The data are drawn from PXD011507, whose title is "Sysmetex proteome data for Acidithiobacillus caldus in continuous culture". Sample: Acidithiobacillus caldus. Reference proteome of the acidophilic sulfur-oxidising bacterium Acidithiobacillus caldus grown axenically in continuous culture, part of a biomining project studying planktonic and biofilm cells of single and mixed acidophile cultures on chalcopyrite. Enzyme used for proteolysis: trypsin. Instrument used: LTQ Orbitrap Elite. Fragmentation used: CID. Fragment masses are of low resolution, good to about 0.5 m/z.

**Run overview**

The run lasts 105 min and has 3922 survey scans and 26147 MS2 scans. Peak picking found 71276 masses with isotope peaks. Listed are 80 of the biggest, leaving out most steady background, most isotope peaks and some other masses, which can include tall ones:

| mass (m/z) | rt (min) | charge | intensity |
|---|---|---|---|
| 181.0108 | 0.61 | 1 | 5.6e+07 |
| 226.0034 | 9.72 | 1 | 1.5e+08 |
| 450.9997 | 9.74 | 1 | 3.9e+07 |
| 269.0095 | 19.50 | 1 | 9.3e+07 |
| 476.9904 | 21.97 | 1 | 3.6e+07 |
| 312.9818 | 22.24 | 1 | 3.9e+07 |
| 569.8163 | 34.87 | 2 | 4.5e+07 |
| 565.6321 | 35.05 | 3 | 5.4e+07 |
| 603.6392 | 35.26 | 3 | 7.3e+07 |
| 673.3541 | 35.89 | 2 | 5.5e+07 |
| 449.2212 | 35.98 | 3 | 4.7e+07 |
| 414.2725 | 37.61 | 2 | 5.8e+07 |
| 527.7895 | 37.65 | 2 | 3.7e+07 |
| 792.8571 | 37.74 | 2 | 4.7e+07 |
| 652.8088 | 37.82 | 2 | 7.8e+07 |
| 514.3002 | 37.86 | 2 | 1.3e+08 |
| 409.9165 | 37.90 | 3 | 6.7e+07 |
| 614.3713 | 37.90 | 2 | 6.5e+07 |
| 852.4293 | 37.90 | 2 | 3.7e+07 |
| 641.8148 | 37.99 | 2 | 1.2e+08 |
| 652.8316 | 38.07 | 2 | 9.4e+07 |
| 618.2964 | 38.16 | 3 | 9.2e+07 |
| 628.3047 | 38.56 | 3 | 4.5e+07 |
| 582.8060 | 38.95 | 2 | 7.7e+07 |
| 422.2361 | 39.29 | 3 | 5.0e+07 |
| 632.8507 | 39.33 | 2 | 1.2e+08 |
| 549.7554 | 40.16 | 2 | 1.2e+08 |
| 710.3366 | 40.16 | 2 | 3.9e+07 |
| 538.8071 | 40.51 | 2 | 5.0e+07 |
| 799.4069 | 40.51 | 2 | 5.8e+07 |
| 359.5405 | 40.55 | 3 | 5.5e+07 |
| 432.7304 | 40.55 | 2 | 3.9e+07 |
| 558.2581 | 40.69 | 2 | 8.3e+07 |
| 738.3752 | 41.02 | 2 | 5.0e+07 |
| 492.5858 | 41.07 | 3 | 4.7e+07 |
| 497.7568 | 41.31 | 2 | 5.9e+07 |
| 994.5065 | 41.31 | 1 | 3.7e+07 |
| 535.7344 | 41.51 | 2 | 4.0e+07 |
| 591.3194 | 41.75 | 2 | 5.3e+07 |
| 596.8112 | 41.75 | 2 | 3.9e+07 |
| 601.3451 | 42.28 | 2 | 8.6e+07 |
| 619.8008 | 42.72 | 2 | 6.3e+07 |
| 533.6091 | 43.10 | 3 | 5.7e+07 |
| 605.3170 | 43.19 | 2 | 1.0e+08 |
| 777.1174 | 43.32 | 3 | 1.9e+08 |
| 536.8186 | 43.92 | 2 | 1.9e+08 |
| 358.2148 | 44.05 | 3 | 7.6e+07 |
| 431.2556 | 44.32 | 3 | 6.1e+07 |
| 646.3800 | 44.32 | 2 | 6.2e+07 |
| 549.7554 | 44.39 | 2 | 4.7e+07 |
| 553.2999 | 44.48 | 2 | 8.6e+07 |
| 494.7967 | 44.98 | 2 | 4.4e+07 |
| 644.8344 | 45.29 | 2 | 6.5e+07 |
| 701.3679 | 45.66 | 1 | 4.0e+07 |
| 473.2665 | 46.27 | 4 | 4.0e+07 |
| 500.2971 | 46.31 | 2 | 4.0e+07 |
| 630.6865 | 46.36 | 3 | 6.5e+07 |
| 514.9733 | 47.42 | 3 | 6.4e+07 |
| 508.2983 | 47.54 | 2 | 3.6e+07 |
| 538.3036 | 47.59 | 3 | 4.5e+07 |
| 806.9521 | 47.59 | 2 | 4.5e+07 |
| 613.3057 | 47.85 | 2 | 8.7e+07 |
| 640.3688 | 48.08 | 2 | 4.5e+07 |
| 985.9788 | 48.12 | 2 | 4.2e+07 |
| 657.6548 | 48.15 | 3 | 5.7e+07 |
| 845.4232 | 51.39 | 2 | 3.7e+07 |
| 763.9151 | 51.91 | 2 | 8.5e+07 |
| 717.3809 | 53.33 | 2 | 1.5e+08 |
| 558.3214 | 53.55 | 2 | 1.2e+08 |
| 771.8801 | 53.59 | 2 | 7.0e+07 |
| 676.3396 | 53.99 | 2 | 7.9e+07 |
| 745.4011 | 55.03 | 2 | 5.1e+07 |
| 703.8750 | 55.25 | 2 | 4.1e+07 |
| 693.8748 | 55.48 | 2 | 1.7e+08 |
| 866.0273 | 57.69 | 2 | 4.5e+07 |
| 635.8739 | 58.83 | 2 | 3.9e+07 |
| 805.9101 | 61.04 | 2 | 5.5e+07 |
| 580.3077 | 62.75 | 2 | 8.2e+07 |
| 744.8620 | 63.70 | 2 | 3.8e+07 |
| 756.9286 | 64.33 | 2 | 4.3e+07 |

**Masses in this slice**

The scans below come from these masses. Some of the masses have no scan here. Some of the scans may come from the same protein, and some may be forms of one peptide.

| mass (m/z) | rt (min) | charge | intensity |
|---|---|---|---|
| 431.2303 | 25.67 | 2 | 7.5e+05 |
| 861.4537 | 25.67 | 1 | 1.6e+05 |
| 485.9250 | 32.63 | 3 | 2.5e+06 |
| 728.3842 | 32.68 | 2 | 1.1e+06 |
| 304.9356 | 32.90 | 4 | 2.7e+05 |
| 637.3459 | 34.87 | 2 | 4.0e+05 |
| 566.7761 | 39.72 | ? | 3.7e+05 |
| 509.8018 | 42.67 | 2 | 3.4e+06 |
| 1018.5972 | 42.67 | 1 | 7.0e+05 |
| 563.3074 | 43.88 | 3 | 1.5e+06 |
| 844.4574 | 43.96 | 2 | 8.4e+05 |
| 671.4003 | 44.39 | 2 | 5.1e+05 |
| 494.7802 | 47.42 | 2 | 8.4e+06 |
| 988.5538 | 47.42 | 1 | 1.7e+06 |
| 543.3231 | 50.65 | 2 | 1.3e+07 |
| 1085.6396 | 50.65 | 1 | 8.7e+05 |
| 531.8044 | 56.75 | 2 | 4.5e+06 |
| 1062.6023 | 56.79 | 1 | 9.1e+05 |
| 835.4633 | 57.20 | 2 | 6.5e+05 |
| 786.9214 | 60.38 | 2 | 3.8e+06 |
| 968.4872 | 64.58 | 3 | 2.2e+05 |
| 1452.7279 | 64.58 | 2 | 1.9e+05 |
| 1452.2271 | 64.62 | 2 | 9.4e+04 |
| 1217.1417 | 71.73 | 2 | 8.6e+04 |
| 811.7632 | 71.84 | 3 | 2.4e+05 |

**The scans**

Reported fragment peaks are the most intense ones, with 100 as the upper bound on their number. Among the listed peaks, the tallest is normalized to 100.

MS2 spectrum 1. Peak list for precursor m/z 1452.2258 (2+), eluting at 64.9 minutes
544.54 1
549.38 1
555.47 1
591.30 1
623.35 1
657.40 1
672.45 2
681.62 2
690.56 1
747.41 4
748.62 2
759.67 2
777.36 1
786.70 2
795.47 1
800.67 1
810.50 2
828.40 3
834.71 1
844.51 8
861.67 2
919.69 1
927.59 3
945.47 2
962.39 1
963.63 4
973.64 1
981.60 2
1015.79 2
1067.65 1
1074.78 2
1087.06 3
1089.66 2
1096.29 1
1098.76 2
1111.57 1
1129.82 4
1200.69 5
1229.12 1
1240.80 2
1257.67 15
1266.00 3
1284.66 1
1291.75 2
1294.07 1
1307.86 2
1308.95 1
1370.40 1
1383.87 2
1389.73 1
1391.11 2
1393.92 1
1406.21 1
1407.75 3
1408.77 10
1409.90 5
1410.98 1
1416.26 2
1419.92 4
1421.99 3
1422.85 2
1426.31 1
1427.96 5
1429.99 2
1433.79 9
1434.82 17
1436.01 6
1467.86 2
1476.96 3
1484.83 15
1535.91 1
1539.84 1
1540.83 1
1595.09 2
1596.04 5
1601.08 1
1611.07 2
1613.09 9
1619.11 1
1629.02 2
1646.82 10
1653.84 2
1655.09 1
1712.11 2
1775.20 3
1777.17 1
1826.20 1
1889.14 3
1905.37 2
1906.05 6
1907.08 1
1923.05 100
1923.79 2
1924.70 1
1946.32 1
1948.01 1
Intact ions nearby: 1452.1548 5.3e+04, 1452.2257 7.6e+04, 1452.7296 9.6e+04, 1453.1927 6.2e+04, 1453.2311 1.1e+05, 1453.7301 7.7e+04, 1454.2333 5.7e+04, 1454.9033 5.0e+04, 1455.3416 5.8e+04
Marked peaks: 747.41 (y7) | 844.51 (y8) | 1015.79 (y10) | 1129.82 (y11) | 1200.69 (y12) | 1257.67 (y13) | 1427.96 (y15) | 1484.83 (y16) | 1613.09 (y17) | 1712.11 (y18) | 1923.05 (y20) | 981.60 (b9) | 1291.75 (b12) | 1419.92 (b13) | 1476.96 (b14) | 1646.82 (b16) | 1775.20 (b18) | 1889.14 (b19) | 672.45 (y6-H2O) | 1467.86 (y16-NH3) | 1906.05 (y20-NH3) | 963.63 (b9-H2O) | 1629.02 (b16-H2O) | 1907.08 (y20-NH3 13C)
Possible identities:
1. VGYSTTVSWPNVQGGIGANGNPGMVEALK | 99%

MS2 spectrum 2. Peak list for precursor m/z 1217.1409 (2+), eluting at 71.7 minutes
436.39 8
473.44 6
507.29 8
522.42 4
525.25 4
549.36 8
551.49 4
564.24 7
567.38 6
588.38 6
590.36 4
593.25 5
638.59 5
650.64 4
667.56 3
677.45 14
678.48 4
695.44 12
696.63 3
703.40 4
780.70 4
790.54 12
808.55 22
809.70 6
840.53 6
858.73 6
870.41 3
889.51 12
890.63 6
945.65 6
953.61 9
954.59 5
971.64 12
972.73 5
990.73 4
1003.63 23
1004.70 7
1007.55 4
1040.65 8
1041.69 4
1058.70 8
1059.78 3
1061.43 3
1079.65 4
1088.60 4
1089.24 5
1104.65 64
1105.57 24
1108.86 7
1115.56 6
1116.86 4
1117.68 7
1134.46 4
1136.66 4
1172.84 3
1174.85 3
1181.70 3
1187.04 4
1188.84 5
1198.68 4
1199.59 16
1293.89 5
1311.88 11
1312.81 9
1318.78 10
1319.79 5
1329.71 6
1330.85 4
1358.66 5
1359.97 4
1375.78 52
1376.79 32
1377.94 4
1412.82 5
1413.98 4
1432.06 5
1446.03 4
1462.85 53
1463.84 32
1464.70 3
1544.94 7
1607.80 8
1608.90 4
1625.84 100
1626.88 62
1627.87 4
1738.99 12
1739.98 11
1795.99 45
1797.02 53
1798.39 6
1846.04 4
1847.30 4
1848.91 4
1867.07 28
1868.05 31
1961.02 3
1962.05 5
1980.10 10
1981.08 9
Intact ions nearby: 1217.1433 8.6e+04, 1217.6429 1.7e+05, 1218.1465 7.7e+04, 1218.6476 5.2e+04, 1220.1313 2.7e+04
Marked peaks: 473.44 (y5) | 588.38 (y6) | 703.40 (y7) | 889.51 (y8) | 1003.63 (y9) | 1104.65 (y10) | 1318.78 (y12) | 1375.78 (y13) | 1462.85 (y14) | 1625.84 (y15) | 1738.99 (y16) | 1795.99 (y17) | 1867.07 (y18) | 1980.10 (y19) | 990.73 (y19++) | 567.38 (b6) | 638.59 (b7) | 695.44 (b8) | 808.55 (b9) | 971.64 (b10) | 1058.70 (b11) | 1115.56 (b12) | 1329.71 (b14) | 1544.94 (b16) | 1846.04 (b18) | 1961.02 (b19) | 1358.66 (y13-NH3) | 1607.80 (y15-H2O) | 1962.05 (y19-H2O) | 436.39 (b5-H2O) | 549.36 (b6-H2O) | 677.45 (b8-H2O) | 790.54 (b9-H2O) | 953.61 (b10-H2O) | 1040.65 (b11-H2O) | 1198.68 (b13-H2O) | 1311.88 (b14-H2O) | 1412.82 (b15-H2O) | 667.56 (a8) | 696.63 (b8 13C) | 809.70 (b9 13C) | 890.63 (y8 13C) | 972.73 (b10 13C) | 1004.70 (y9 13C) | 1059.78 (b11 13C) | 1105.57 (y10 13C) | 1312.81 (b14-H2O 13C) | 1319.79 (y12 13C) | 1330.85 (b14 13C) | 1376.79 (y13 13C) | 1413.98 (b15-H2O 13C) | 1463.84 (y14 13C) | 1626.88 (y15 13C) | 1739.98 (y16 13C) | 1797.02 (y17 13C) | 1868.05 (y18 13C) | 1981.08 (y19 13C)
Possible identities:
1. LSGPVLAGIYSGTITNWDDAAIAK | 99%

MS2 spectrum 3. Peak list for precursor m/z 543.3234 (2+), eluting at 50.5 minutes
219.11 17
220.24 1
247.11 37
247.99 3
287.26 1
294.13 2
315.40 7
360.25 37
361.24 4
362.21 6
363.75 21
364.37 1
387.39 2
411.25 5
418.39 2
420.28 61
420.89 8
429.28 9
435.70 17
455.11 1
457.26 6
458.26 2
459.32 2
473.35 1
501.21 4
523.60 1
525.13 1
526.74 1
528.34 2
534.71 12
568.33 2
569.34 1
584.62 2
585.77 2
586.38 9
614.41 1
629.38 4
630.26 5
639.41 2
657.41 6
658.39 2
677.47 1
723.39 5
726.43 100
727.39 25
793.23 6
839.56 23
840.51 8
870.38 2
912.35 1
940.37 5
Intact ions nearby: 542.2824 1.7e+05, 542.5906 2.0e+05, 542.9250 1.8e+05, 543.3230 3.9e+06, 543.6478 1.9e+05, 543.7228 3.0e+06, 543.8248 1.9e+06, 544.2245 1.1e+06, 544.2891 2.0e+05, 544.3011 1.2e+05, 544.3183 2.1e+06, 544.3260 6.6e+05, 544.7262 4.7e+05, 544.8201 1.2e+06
Marked peaks: 429.28 (y4) | 315.40 (y6++) | 726.43 (y7) | 363.75 (y7++) | 839.56 (y8) | 420.28 (y8++) | 247.11 (b2) | 360.25 (b3) | 457.26 (b4) | 657.41 (b6) | 639.41 (b6-H2O) | 219.11 (a2) | 361.24 (b3 13C) | 458.26 (b4 13C) | 658.39 (b6 13C) | 727.39 (y7 13C) | 840.51 (y8 13C)
Possible identities:
1. FVLPTVPNAK | 99%

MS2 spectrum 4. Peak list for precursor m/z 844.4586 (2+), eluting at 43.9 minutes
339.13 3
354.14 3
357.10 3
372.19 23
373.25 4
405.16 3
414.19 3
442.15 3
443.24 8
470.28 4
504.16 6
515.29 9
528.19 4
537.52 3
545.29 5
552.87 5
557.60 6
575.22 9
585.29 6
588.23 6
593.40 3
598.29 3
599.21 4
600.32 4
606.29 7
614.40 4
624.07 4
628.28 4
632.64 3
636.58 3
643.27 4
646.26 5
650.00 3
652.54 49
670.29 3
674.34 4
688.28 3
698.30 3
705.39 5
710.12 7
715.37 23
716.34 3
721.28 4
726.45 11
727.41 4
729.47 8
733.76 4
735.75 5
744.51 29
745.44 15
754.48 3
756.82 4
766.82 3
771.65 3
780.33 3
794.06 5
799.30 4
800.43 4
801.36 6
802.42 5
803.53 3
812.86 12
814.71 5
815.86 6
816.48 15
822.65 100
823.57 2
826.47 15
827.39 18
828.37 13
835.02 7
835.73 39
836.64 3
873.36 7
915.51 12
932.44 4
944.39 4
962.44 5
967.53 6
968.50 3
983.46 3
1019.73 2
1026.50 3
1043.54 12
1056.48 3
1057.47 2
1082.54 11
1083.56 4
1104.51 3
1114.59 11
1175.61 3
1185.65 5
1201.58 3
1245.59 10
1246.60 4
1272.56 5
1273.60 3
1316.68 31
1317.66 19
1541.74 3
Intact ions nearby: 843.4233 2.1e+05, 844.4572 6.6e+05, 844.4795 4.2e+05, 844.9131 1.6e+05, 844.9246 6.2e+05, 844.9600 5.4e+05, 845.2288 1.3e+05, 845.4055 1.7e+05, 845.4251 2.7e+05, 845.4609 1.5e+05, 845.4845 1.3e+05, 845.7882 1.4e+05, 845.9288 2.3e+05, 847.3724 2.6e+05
Marked peaks: 372.19 (y4) | 443.24 (y5) | 606.29 (y6) | 705.39 (y7) | 652.54 (y12++) | 670.29 (b6) | 983.46 (b9) | 1082.54 (b10) | 1245.59 (b11) | 1316.68 (b12) | 1541.74 (b15) | 354.14 (y4-H2O) | 688.28 (y7-NH3) | 800.43 (y8-H2O) | 357.10 (a4) | 835.73 (precursor-H2O++) | 373.25 (y4 13C) | 1083.56 (b10 13C) | 1246.60 (b11 13C) | 1317.66 (b12 13C)
Possible identities:
1. TPADERISLVYAPGAK | 99%

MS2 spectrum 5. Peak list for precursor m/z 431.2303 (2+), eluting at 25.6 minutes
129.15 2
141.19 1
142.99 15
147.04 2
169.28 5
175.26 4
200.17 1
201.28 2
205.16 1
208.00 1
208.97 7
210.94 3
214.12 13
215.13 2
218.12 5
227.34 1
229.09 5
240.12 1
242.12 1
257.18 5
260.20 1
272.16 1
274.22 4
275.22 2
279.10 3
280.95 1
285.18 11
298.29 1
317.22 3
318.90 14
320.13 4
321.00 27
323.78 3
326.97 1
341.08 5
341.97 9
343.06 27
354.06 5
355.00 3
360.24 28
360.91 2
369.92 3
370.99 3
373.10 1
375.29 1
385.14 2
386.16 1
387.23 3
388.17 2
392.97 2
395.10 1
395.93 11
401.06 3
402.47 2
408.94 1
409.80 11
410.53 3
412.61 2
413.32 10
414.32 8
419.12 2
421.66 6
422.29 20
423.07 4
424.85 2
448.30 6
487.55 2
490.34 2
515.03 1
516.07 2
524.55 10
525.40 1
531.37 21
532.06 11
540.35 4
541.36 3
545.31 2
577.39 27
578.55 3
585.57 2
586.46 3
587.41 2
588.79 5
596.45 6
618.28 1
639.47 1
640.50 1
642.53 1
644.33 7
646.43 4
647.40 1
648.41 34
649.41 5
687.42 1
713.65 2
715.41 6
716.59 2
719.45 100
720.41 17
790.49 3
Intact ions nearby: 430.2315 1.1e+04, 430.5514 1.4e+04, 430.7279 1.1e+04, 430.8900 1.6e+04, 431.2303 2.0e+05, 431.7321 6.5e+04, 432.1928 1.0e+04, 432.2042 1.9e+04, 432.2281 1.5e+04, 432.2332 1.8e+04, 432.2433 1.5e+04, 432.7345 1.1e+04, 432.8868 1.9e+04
Marked peaks: 218.12 (y2) | 317.22 (y3) | 448.30 (y4) | 577.39 (y5) | 648.41 (y6) | 719.45 (y7) | 360.24 (y7++) | 790.49 (y8) | 395.93 (y8++) | 214.12 (b3) | 285.18 (b4) | 545.31 (b6) | 644.33 (b7) | 715.41 (b8) | 201.28 (y2-NH3) | 257.18 (a4) | 422.29 (precursor-H2O++) | 578.55 (y5 13C) | 649.41 (y6 13C) | 716.59 (b8 13C) | 720.41 (y7 13C)
Possible identities:
1. AAAAEMVAK | 99%

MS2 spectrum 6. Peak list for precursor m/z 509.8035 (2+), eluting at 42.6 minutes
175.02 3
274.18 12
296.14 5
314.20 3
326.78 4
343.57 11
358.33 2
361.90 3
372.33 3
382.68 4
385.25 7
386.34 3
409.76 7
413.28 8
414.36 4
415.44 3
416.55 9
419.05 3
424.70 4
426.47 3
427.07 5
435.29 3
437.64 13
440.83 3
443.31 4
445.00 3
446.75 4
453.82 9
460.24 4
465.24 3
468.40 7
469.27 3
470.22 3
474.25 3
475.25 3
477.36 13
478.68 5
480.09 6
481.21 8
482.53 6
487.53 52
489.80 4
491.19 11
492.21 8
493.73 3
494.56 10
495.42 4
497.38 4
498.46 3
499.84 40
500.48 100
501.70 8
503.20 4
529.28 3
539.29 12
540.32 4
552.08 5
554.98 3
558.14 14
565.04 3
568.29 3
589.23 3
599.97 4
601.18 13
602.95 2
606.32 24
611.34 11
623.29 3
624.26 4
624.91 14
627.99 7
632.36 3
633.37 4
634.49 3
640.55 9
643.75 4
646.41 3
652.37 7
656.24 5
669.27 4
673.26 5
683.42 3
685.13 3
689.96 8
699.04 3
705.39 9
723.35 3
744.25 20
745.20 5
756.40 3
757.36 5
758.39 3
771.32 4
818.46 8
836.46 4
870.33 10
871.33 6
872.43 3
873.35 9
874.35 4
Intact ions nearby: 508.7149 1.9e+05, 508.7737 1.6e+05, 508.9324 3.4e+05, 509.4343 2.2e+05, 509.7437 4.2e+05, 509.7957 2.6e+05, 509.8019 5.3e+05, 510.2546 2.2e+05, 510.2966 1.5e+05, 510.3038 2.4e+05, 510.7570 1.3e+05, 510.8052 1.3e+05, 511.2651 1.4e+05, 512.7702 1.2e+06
Against scan 4, this peptide measures about 669.31 Da lighter. Shared peaks include that scan's y5, y6 and y7. Moved by the same mass: scan 4's b9 to 314.20 (b3 here), b10 to 413.28 (b4 here).
Marked peaks: 443.31 (y5) | 606.32 (y6) | 705.39 (y7) | 818.46 (y8) | 314.20 (b3) | 413.28 (b4) | 385.25 (a4) | 500.48 (precursor-H2O++)
Possible identities:
1. ISLVYAPGAK | 99%

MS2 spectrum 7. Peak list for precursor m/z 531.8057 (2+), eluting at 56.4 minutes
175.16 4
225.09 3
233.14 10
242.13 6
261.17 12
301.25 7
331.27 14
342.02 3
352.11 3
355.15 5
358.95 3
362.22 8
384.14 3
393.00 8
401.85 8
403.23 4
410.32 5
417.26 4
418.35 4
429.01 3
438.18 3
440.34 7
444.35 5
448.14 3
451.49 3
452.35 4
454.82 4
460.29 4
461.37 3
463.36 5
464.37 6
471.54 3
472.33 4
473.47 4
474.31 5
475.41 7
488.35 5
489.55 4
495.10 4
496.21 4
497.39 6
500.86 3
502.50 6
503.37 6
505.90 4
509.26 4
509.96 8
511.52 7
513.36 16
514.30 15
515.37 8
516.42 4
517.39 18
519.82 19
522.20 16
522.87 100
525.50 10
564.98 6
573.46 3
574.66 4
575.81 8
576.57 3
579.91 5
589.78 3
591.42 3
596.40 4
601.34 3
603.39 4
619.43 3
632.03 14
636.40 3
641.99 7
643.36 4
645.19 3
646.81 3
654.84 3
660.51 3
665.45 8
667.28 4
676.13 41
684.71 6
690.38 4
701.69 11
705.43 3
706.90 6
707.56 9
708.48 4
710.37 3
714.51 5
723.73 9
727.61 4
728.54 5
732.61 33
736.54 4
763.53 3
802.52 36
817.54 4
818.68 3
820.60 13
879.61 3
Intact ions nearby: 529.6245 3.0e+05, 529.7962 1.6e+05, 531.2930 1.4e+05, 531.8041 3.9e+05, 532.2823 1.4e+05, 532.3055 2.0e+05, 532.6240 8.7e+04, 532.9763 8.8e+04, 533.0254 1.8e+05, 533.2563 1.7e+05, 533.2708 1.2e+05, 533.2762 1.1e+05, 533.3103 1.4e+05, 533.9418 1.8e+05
Marked peaks: 331.27 (y3) | 444.35 (y4) | 515.37 (y5) | 802.52 (y7) | 401.85 (y7++) | 261.17 (b2) | 362.22 (b3) | 619.43 (b5) | 732.61 (b6) | 497.39 (y5-H2O) | 601.34 (b5-H2O) | 233.14 (a2) | 522.87 (precursor-H2O++) | 516.42 (y5 13C)
Possible identities:
1. FLTWAISPK | 98%

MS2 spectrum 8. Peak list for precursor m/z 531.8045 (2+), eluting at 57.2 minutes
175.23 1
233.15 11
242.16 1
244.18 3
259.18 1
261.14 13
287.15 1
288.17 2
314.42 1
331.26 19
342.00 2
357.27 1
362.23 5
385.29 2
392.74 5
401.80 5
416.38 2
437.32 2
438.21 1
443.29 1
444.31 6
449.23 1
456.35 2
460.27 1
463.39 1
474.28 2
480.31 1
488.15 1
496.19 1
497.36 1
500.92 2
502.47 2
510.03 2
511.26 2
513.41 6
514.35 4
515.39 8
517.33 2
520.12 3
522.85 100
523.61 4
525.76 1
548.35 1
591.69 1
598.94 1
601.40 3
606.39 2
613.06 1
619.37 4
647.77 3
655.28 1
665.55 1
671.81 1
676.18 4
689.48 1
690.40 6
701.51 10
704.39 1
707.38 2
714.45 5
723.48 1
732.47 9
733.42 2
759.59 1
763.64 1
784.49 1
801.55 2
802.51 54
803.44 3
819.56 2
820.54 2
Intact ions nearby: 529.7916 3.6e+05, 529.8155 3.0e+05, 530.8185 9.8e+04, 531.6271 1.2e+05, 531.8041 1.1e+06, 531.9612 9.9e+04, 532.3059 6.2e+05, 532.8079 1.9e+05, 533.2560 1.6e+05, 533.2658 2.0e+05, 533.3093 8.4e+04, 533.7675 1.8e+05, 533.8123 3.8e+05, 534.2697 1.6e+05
The same precursor as scan 7. Recurring here: scan 7's b3, b5, b6, y3, y4, y5, y7 and y7++.
Marked peaks: 244.18 (y2) | 331.26 (y3) | 444.31 (y4) | 515.39 (y5) | 701.51 (y6) | 802.51 (y7) | 401.80 (y7++) | 261.14 (b2) | 362.23 (b3) | 619.37 (b5) | 732.47 (b6) | 819.56 (b7) | 601.40 (b5-H2O) | 714.45 (b6-H2O) | 233.15 (a2) | 522.85 (precursor-H2O++) | 733.42 (b6 13C) | 803.44 (y7 13C)
Possible identities:
1. FLTWAISPK | 99%

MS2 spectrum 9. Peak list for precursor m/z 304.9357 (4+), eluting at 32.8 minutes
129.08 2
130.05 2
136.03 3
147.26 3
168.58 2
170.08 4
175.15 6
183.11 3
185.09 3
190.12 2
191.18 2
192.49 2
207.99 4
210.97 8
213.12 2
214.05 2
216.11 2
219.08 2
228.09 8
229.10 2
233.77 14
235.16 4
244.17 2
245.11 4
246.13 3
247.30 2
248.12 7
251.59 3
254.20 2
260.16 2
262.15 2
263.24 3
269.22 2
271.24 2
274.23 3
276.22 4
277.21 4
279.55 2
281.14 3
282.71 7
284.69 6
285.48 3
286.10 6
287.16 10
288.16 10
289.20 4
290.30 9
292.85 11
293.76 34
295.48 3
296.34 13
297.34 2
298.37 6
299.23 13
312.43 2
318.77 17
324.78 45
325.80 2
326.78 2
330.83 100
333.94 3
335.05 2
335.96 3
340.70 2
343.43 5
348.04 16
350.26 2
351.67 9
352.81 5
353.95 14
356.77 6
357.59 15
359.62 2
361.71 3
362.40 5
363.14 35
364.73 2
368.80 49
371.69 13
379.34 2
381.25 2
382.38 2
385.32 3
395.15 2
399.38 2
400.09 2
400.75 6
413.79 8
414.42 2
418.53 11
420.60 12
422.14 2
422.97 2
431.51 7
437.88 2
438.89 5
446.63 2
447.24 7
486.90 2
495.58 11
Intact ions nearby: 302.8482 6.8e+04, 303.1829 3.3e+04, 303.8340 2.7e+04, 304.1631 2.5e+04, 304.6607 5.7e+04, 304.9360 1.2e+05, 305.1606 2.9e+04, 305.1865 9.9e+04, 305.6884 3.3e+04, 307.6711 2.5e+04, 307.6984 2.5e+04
Marked peaks: 418.53 (y7++) | 495.58 (y9++) | 330.83 (y9+++) | 228.09 (b2) | 296.34 (b6-H2O++ or y5-NH3++) | 368.80 (y6++ or y10+++)
Possible identities:
1. LNPGVKLPNHK | 80%

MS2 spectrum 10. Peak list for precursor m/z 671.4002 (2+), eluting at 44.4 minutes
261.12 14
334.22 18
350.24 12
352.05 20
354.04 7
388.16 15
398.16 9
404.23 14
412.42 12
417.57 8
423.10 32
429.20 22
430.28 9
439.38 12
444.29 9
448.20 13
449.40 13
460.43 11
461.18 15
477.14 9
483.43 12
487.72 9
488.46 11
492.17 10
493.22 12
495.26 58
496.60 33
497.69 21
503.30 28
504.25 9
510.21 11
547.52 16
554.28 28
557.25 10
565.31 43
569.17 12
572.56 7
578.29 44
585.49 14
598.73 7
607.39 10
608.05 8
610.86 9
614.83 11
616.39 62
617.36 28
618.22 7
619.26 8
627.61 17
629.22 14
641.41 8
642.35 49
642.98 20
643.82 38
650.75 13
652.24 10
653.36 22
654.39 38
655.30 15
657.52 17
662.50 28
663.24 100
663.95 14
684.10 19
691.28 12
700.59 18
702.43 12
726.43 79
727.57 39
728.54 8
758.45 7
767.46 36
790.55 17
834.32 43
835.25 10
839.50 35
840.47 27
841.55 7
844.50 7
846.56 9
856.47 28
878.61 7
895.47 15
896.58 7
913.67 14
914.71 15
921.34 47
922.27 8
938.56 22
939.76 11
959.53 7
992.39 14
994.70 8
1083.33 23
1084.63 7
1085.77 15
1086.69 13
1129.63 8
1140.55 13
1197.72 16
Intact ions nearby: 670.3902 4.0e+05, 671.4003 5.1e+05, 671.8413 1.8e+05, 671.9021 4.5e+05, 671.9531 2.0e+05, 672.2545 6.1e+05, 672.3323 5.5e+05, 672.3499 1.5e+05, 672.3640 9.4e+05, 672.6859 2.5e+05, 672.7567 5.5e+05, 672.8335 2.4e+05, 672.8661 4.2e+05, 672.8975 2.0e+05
Against scan 3, the neutral mass is about 256.15 Da heavier. Recurring here: that scan's y4, y7 and y8. Shifted by that mass: scan 3's b2 to 503.30 (b5 here), b3 to 616.39 (b6 here).
Marked peaks: 429.20 (y4) | 629.22 (y6) | 726.43 (y7) | 839.50 (y8) | 938.56 (y9) | 1085.77 (y10) | 607.39 (y11++) | 404.23 (b4) | 503.30 (b5) | 616.39 (b6) | 895.47 (b9-H2O) | 662.50 (precursor-H2O++) | 430.28 (y4 13C) | 504.25 (b5 13C) | 617.36 (b6 13C) | 727.57 (y7 13C) | 939.76 (y9 13C) | 1086.69 (y10 13C)
Possible identities:
1. AGKFVLPTVPNAK | 95%

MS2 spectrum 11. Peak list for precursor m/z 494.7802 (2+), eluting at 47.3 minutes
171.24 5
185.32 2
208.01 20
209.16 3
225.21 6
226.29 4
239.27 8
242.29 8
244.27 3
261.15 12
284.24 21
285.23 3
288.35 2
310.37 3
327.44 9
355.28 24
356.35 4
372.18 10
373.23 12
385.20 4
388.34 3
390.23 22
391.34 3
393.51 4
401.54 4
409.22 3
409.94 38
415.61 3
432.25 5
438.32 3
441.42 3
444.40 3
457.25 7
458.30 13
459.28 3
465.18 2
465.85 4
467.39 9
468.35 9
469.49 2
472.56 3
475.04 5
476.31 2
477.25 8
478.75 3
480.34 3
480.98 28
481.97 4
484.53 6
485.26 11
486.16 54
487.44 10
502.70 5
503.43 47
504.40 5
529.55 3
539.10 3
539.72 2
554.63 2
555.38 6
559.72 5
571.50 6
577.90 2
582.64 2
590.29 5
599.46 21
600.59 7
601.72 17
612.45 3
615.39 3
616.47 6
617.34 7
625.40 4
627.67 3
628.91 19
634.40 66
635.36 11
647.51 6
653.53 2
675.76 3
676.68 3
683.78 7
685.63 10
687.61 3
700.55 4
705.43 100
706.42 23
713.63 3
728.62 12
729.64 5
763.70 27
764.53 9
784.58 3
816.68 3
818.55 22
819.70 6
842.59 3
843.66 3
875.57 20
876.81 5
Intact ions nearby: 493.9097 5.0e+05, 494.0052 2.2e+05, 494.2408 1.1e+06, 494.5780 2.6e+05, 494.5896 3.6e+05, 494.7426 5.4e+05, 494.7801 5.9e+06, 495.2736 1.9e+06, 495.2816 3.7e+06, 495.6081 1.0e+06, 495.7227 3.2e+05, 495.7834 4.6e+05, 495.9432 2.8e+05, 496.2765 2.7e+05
Marked peaks: 261.15 (y2) | 390.23 (y3) | 503.43 (y4) | 634.40 (y5) | 705.43 (y6) | 818.55 (y7) | 409.94 (y7++) | 875.57 (y8) | 171.24 (b2) | 284.24 (b3) | 355.28 (b4) | 599.46 (b6) | 728.62 (b7) | 842.59 (b8) | 372.18 (y3-H2O) | 373.23 (y3-NH3) | 617.34 (y5-NH3) | 468.35 (b5-H2O) | 486.16 (precursor-H2O++) | 356.35 (b4 13C) | 391.34 (y3 13C) | 469.49 (b5-H2O 13C) | 504.40 (y4 13C) | 600.59 (b6 13C) | 635.36 (y5 13C) | 706.42 (y6 13C) | 729.64 (b7 13C) | 819.70 (y7 13C)
Possible identities:
1. LGIAMLENK | 99%

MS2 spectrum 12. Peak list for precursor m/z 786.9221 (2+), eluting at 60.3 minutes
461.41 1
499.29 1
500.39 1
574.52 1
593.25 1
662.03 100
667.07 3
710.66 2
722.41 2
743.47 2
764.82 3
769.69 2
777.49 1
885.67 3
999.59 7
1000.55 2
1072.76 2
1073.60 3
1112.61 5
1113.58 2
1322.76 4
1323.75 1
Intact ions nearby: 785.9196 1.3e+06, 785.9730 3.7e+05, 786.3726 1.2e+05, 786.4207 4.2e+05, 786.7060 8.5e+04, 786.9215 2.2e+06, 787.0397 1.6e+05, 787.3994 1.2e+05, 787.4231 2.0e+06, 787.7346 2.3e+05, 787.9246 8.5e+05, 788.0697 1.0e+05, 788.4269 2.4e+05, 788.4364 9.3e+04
Marked peaks: 885.67 (y7) | 999.59 (y8) | 1112.61 (y9) | 1322.76 (y11) | 662.03 (y11++) | 1000.55 (y8 13C) | 1113.58 (y9 13C) | 1323.75 (y11 13C)
Possible identities:
1. SYPIINYEYAIVK | 99%

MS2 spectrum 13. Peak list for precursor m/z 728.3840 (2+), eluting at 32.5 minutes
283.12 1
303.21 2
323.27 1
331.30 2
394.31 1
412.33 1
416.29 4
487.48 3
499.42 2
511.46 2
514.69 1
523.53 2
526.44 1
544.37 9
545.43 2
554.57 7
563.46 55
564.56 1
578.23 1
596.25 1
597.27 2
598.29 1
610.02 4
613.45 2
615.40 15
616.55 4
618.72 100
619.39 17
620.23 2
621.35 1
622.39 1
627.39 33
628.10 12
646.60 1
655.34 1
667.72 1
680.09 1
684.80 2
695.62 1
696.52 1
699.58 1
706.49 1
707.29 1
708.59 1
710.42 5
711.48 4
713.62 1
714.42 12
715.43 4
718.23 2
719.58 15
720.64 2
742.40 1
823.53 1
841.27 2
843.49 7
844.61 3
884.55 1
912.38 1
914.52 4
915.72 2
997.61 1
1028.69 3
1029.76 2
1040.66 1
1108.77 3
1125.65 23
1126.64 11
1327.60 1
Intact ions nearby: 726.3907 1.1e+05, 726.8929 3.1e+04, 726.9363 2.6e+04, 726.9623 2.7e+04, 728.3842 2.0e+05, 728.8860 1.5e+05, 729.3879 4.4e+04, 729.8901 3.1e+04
Marked peaks: 416.29 (y3) | 487.48 (y4) | 544.37 (y5) | 615.40 (y6) | 714.42 (y7) | 843.49 (y8) | 914.52 (y9) | 1028.69 (y10) | 1125.65 (y11) | 563.46 (y11++) | 627.39 (y12++) | 684.80 (y13++) | 613.45 (b6) | 841.27 (b8) | 719.58 (precursor-H2O++) | 545.43 (y5 13C) | 616.55 (y6 13C) | 715.43 (y7 13C) | 844.61 (y8 13C) | 1029.76 (y10 13C) | 1126.64 (y11 13C)
Possible identities:
1. SDQPNAEVAGAIRK | 99%

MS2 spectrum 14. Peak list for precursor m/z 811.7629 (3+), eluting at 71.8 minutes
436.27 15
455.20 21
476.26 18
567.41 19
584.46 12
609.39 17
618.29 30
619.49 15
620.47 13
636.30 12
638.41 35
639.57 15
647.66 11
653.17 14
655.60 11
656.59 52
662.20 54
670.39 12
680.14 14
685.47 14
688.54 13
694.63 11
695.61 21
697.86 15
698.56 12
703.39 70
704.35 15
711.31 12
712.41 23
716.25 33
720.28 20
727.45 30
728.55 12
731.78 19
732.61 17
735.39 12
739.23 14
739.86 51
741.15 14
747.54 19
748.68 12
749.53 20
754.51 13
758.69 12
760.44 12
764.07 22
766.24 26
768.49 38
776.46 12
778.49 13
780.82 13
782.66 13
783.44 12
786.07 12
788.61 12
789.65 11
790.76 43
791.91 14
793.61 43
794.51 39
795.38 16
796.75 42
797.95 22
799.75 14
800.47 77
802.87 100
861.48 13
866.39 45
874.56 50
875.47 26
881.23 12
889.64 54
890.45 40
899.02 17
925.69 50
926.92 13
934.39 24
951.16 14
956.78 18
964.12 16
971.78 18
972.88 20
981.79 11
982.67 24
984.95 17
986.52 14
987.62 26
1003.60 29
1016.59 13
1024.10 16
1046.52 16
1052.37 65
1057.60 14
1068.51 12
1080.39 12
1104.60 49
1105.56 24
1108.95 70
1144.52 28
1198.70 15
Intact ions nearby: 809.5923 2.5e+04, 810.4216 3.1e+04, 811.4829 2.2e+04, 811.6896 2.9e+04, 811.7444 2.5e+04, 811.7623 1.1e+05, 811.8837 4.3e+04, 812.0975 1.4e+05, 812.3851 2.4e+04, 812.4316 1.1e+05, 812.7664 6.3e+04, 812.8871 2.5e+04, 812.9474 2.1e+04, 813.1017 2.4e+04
The same neutral mass as scan 2, at another charge and at about the same time. Shared peaks include scan 2's b6, b7, y7, y8, y9 and y10.
Marked peaks: 703.39 (y7) | 889.64 (y8) | 1003.60 (y9) | 1104.60 (y10) | 688.54 (y13++) | 567.41 (b6) | 638.41 (b7) | 716.25 (b15++) | 866.39 (b17++) | 1016.59 (b20++) | 1052.37 (b21++) | 1108.95 (b22++) | 986.52 (y9-NH3) | 436.27 (b5-H2O) | 656.59 (b14-H2O++) | 639.57 (b7 13C) | 704.35 (y7 13C) | 1105.56 (y10 13C)
Possible identities:
1. LSGPVLAGIYSGTITNWDDAAIAK | 90%

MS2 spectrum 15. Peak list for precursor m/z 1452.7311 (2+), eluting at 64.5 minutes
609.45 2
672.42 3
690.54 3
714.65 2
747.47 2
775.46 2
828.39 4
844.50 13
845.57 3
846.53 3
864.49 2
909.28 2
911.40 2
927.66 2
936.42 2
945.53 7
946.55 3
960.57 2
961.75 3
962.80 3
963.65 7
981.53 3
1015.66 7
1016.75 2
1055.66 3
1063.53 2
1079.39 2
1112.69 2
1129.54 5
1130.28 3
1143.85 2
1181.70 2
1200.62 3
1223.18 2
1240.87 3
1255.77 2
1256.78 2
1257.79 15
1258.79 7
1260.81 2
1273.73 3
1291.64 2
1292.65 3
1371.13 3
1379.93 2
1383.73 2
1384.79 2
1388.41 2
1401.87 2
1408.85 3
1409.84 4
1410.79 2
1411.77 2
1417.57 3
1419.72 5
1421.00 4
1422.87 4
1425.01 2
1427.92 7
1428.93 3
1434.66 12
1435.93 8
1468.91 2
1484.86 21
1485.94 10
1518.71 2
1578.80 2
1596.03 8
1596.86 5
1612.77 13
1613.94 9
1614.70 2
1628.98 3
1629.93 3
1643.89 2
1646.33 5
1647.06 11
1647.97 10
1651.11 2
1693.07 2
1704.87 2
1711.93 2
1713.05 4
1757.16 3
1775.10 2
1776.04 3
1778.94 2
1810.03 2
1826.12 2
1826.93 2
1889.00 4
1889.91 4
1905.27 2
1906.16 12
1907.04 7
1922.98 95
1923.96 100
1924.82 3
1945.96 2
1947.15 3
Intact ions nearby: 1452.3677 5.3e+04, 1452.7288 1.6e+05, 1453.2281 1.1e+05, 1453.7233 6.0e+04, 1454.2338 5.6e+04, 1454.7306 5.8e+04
Marked peaks: 747.47 (y7) | 844.50 (y8) | 1015.66 (y10) | 1129.54 (y11) | 1200.62 (y12) | 1257.79 (y13) | 1427.92 (y15) | 1484.86 (y16) | 1612.77 (y17) | 1711.93 (y18) | 1922.98 (y20) | 1292.65 (y26++) | 609.45 (b6) | 981.53 (b9) | 1291.64 (b12) | 1419.72 (b13) | 1647.06 (b16) | 1775.10 (b18) | 1889.00 (b19) | 672.42 (y6-H2O) | 1409.84 (y15-H2O) | 1906.16 (y20-NH3) | 963.65 (b9-H2O) | 1273.73 (b12-H2O) | 1628.98 (b16-H2O) | 845.57 (y8 13C) | 1016.75 (y10 13C) | 1258.79 (y13 13C) | 1428.93 (y15 13C) | 1485.94 (y16 13C) | 1613.94 (y17 13C) | 1647.97 (b16 13C) | 1889.91 (b19 13C) | 1907.04 (y20-NH3 13C) | 1923.96 (y20 13C)
Possible identities:
1. VGYSTTVSWPNVQGGIGANGNPGMVEALK with an M+1 precursor | 98%

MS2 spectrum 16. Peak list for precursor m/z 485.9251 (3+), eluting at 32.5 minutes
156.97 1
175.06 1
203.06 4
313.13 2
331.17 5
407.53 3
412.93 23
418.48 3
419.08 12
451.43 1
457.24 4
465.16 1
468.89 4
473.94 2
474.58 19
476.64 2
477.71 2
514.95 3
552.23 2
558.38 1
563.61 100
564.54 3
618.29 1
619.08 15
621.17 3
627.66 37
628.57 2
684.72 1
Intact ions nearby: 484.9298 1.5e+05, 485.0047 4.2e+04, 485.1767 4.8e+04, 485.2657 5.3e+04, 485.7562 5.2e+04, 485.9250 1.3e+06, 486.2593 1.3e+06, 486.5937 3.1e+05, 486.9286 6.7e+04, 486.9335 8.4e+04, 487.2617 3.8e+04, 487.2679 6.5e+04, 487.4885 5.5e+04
Marked peaks: 514.95 (y10++) | 563.61 (y11++) | 627.66 (y12++) | 203.06 (b2) | 331.17 (b3)
Possible identities:
1. SDQPNAEVAGAIRK | 90%

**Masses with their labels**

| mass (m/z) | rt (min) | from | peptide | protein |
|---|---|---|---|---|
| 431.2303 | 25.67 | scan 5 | AAAAEMVAK | Phosphate-binding protein PstS (A0A1E7YL86) |
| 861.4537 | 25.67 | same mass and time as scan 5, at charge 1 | AAAAEMVAK | Phosphate-binding protein PstS (A0A1E7YL86) |
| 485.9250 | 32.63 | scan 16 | SDQPNAEVAGAIRK | Phosphate-binding protein PstS (A0A1E7YL86) |
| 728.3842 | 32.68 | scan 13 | SDQPNAEVAGAIRK | Phosphate-binding protein PstS (A0A1E7YL86) |
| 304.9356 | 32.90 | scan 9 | LNPGVKLPNHK (uncertain) | Phosphate-binding protein PstS (A0A1E7YL86), if the peptide is right |
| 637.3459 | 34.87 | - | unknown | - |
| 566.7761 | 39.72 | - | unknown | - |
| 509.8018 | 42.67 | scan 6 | ISLVYAPGAK | Phosphate-binding protein PstS (A0A1E7YL86) |
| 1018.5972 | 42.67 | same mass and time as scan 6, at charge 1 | ISLVYAPGAK | Phosphate-binding protein PstS (A0A1E7YL86) |
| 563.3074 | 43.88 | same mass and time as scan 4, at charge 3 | TPADERISLVYAPGAK | Phosphate-binding protein PstS (A0A1E7YL86) |
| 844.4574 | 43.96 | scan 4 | TPADERISLVYAPGAK | Phosphate-binding protein PstS (A0A1E7YL86) |
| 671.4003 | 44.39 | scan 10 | AGKFVLPTVPNAK | Phosphate-binding protein PstS (A0A1E7YL86) |
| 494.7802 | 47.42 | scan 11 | LGIAMLENK | Phosphate-binding protein PstS (A0A1E7YL86) |
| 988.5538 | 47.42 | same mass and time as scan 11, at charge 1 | LGIAMLENK | Phosphate-binding protein PstS (A0A1E7YL86) |
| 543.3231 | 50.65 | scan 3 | FVLPTVPNAK | Phosphate-binding protein PstS (A0A1E7YL86) |
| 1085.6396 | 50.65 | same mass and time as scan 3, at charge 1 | FVLPTVPNAK | Phosphate-binding protein PstS (A0A1E7YL86) |
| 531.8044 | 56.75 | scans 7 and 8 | FLTWAISPK | Phosphate-binding protein PstS (A0A1E7YL86) |
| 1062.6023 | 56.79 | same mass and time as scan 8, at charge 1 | FLTWAISPK | Phosphate-binding protein PstS (A0A1E7YL86) |
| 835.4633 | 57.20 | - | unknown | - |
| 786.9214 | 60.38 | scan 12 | SYPIINYEYAIVK | Phosphate-binding protein PstS (A0A1E7YL86) |
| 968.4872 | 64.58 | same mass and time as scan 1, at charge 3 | VGYSTTVSWPNVQGGIGANGNPGMVEALK | Phosphate-binding protein PstS (A0A1E7YL86) |
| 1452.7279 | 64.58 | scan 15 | VGYSTTVSWPNVQGGIGANGNPGMVEALK with an M+1 precursor | Phosphate-binding protein PstS (A0A1E7YL86) |
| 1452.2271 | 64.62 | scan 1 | VGYSTTVSWPNVQGGIGANGNPGMVEALK | Phosphate-binding protein PstS (A0A1E7YL86) |
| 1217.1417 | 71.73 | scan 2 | LSGPVLAGIYSGTITNWDDAAIAK | Phosphate-binding protein PstS (A0A1E7YL86) |
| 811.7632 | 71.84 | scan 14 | LSGPVLAGIYSGTITNWDDAAIAK | Phosphate-binding protein PstS (A0A1E7YL86) |

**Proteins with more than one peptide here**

- Scans 1, 2, 3, 4, 5, 6, 7, 8, 10, 11, 12, 13, 14, 15 and 16: 11 peptides of Phosphate-binding protein PstS (BAE27_10160, A0A1E7YL86). These scans cover residues 133-156, 198-226 and 248-330 of its 362 residues. Scan 9 may belong here too.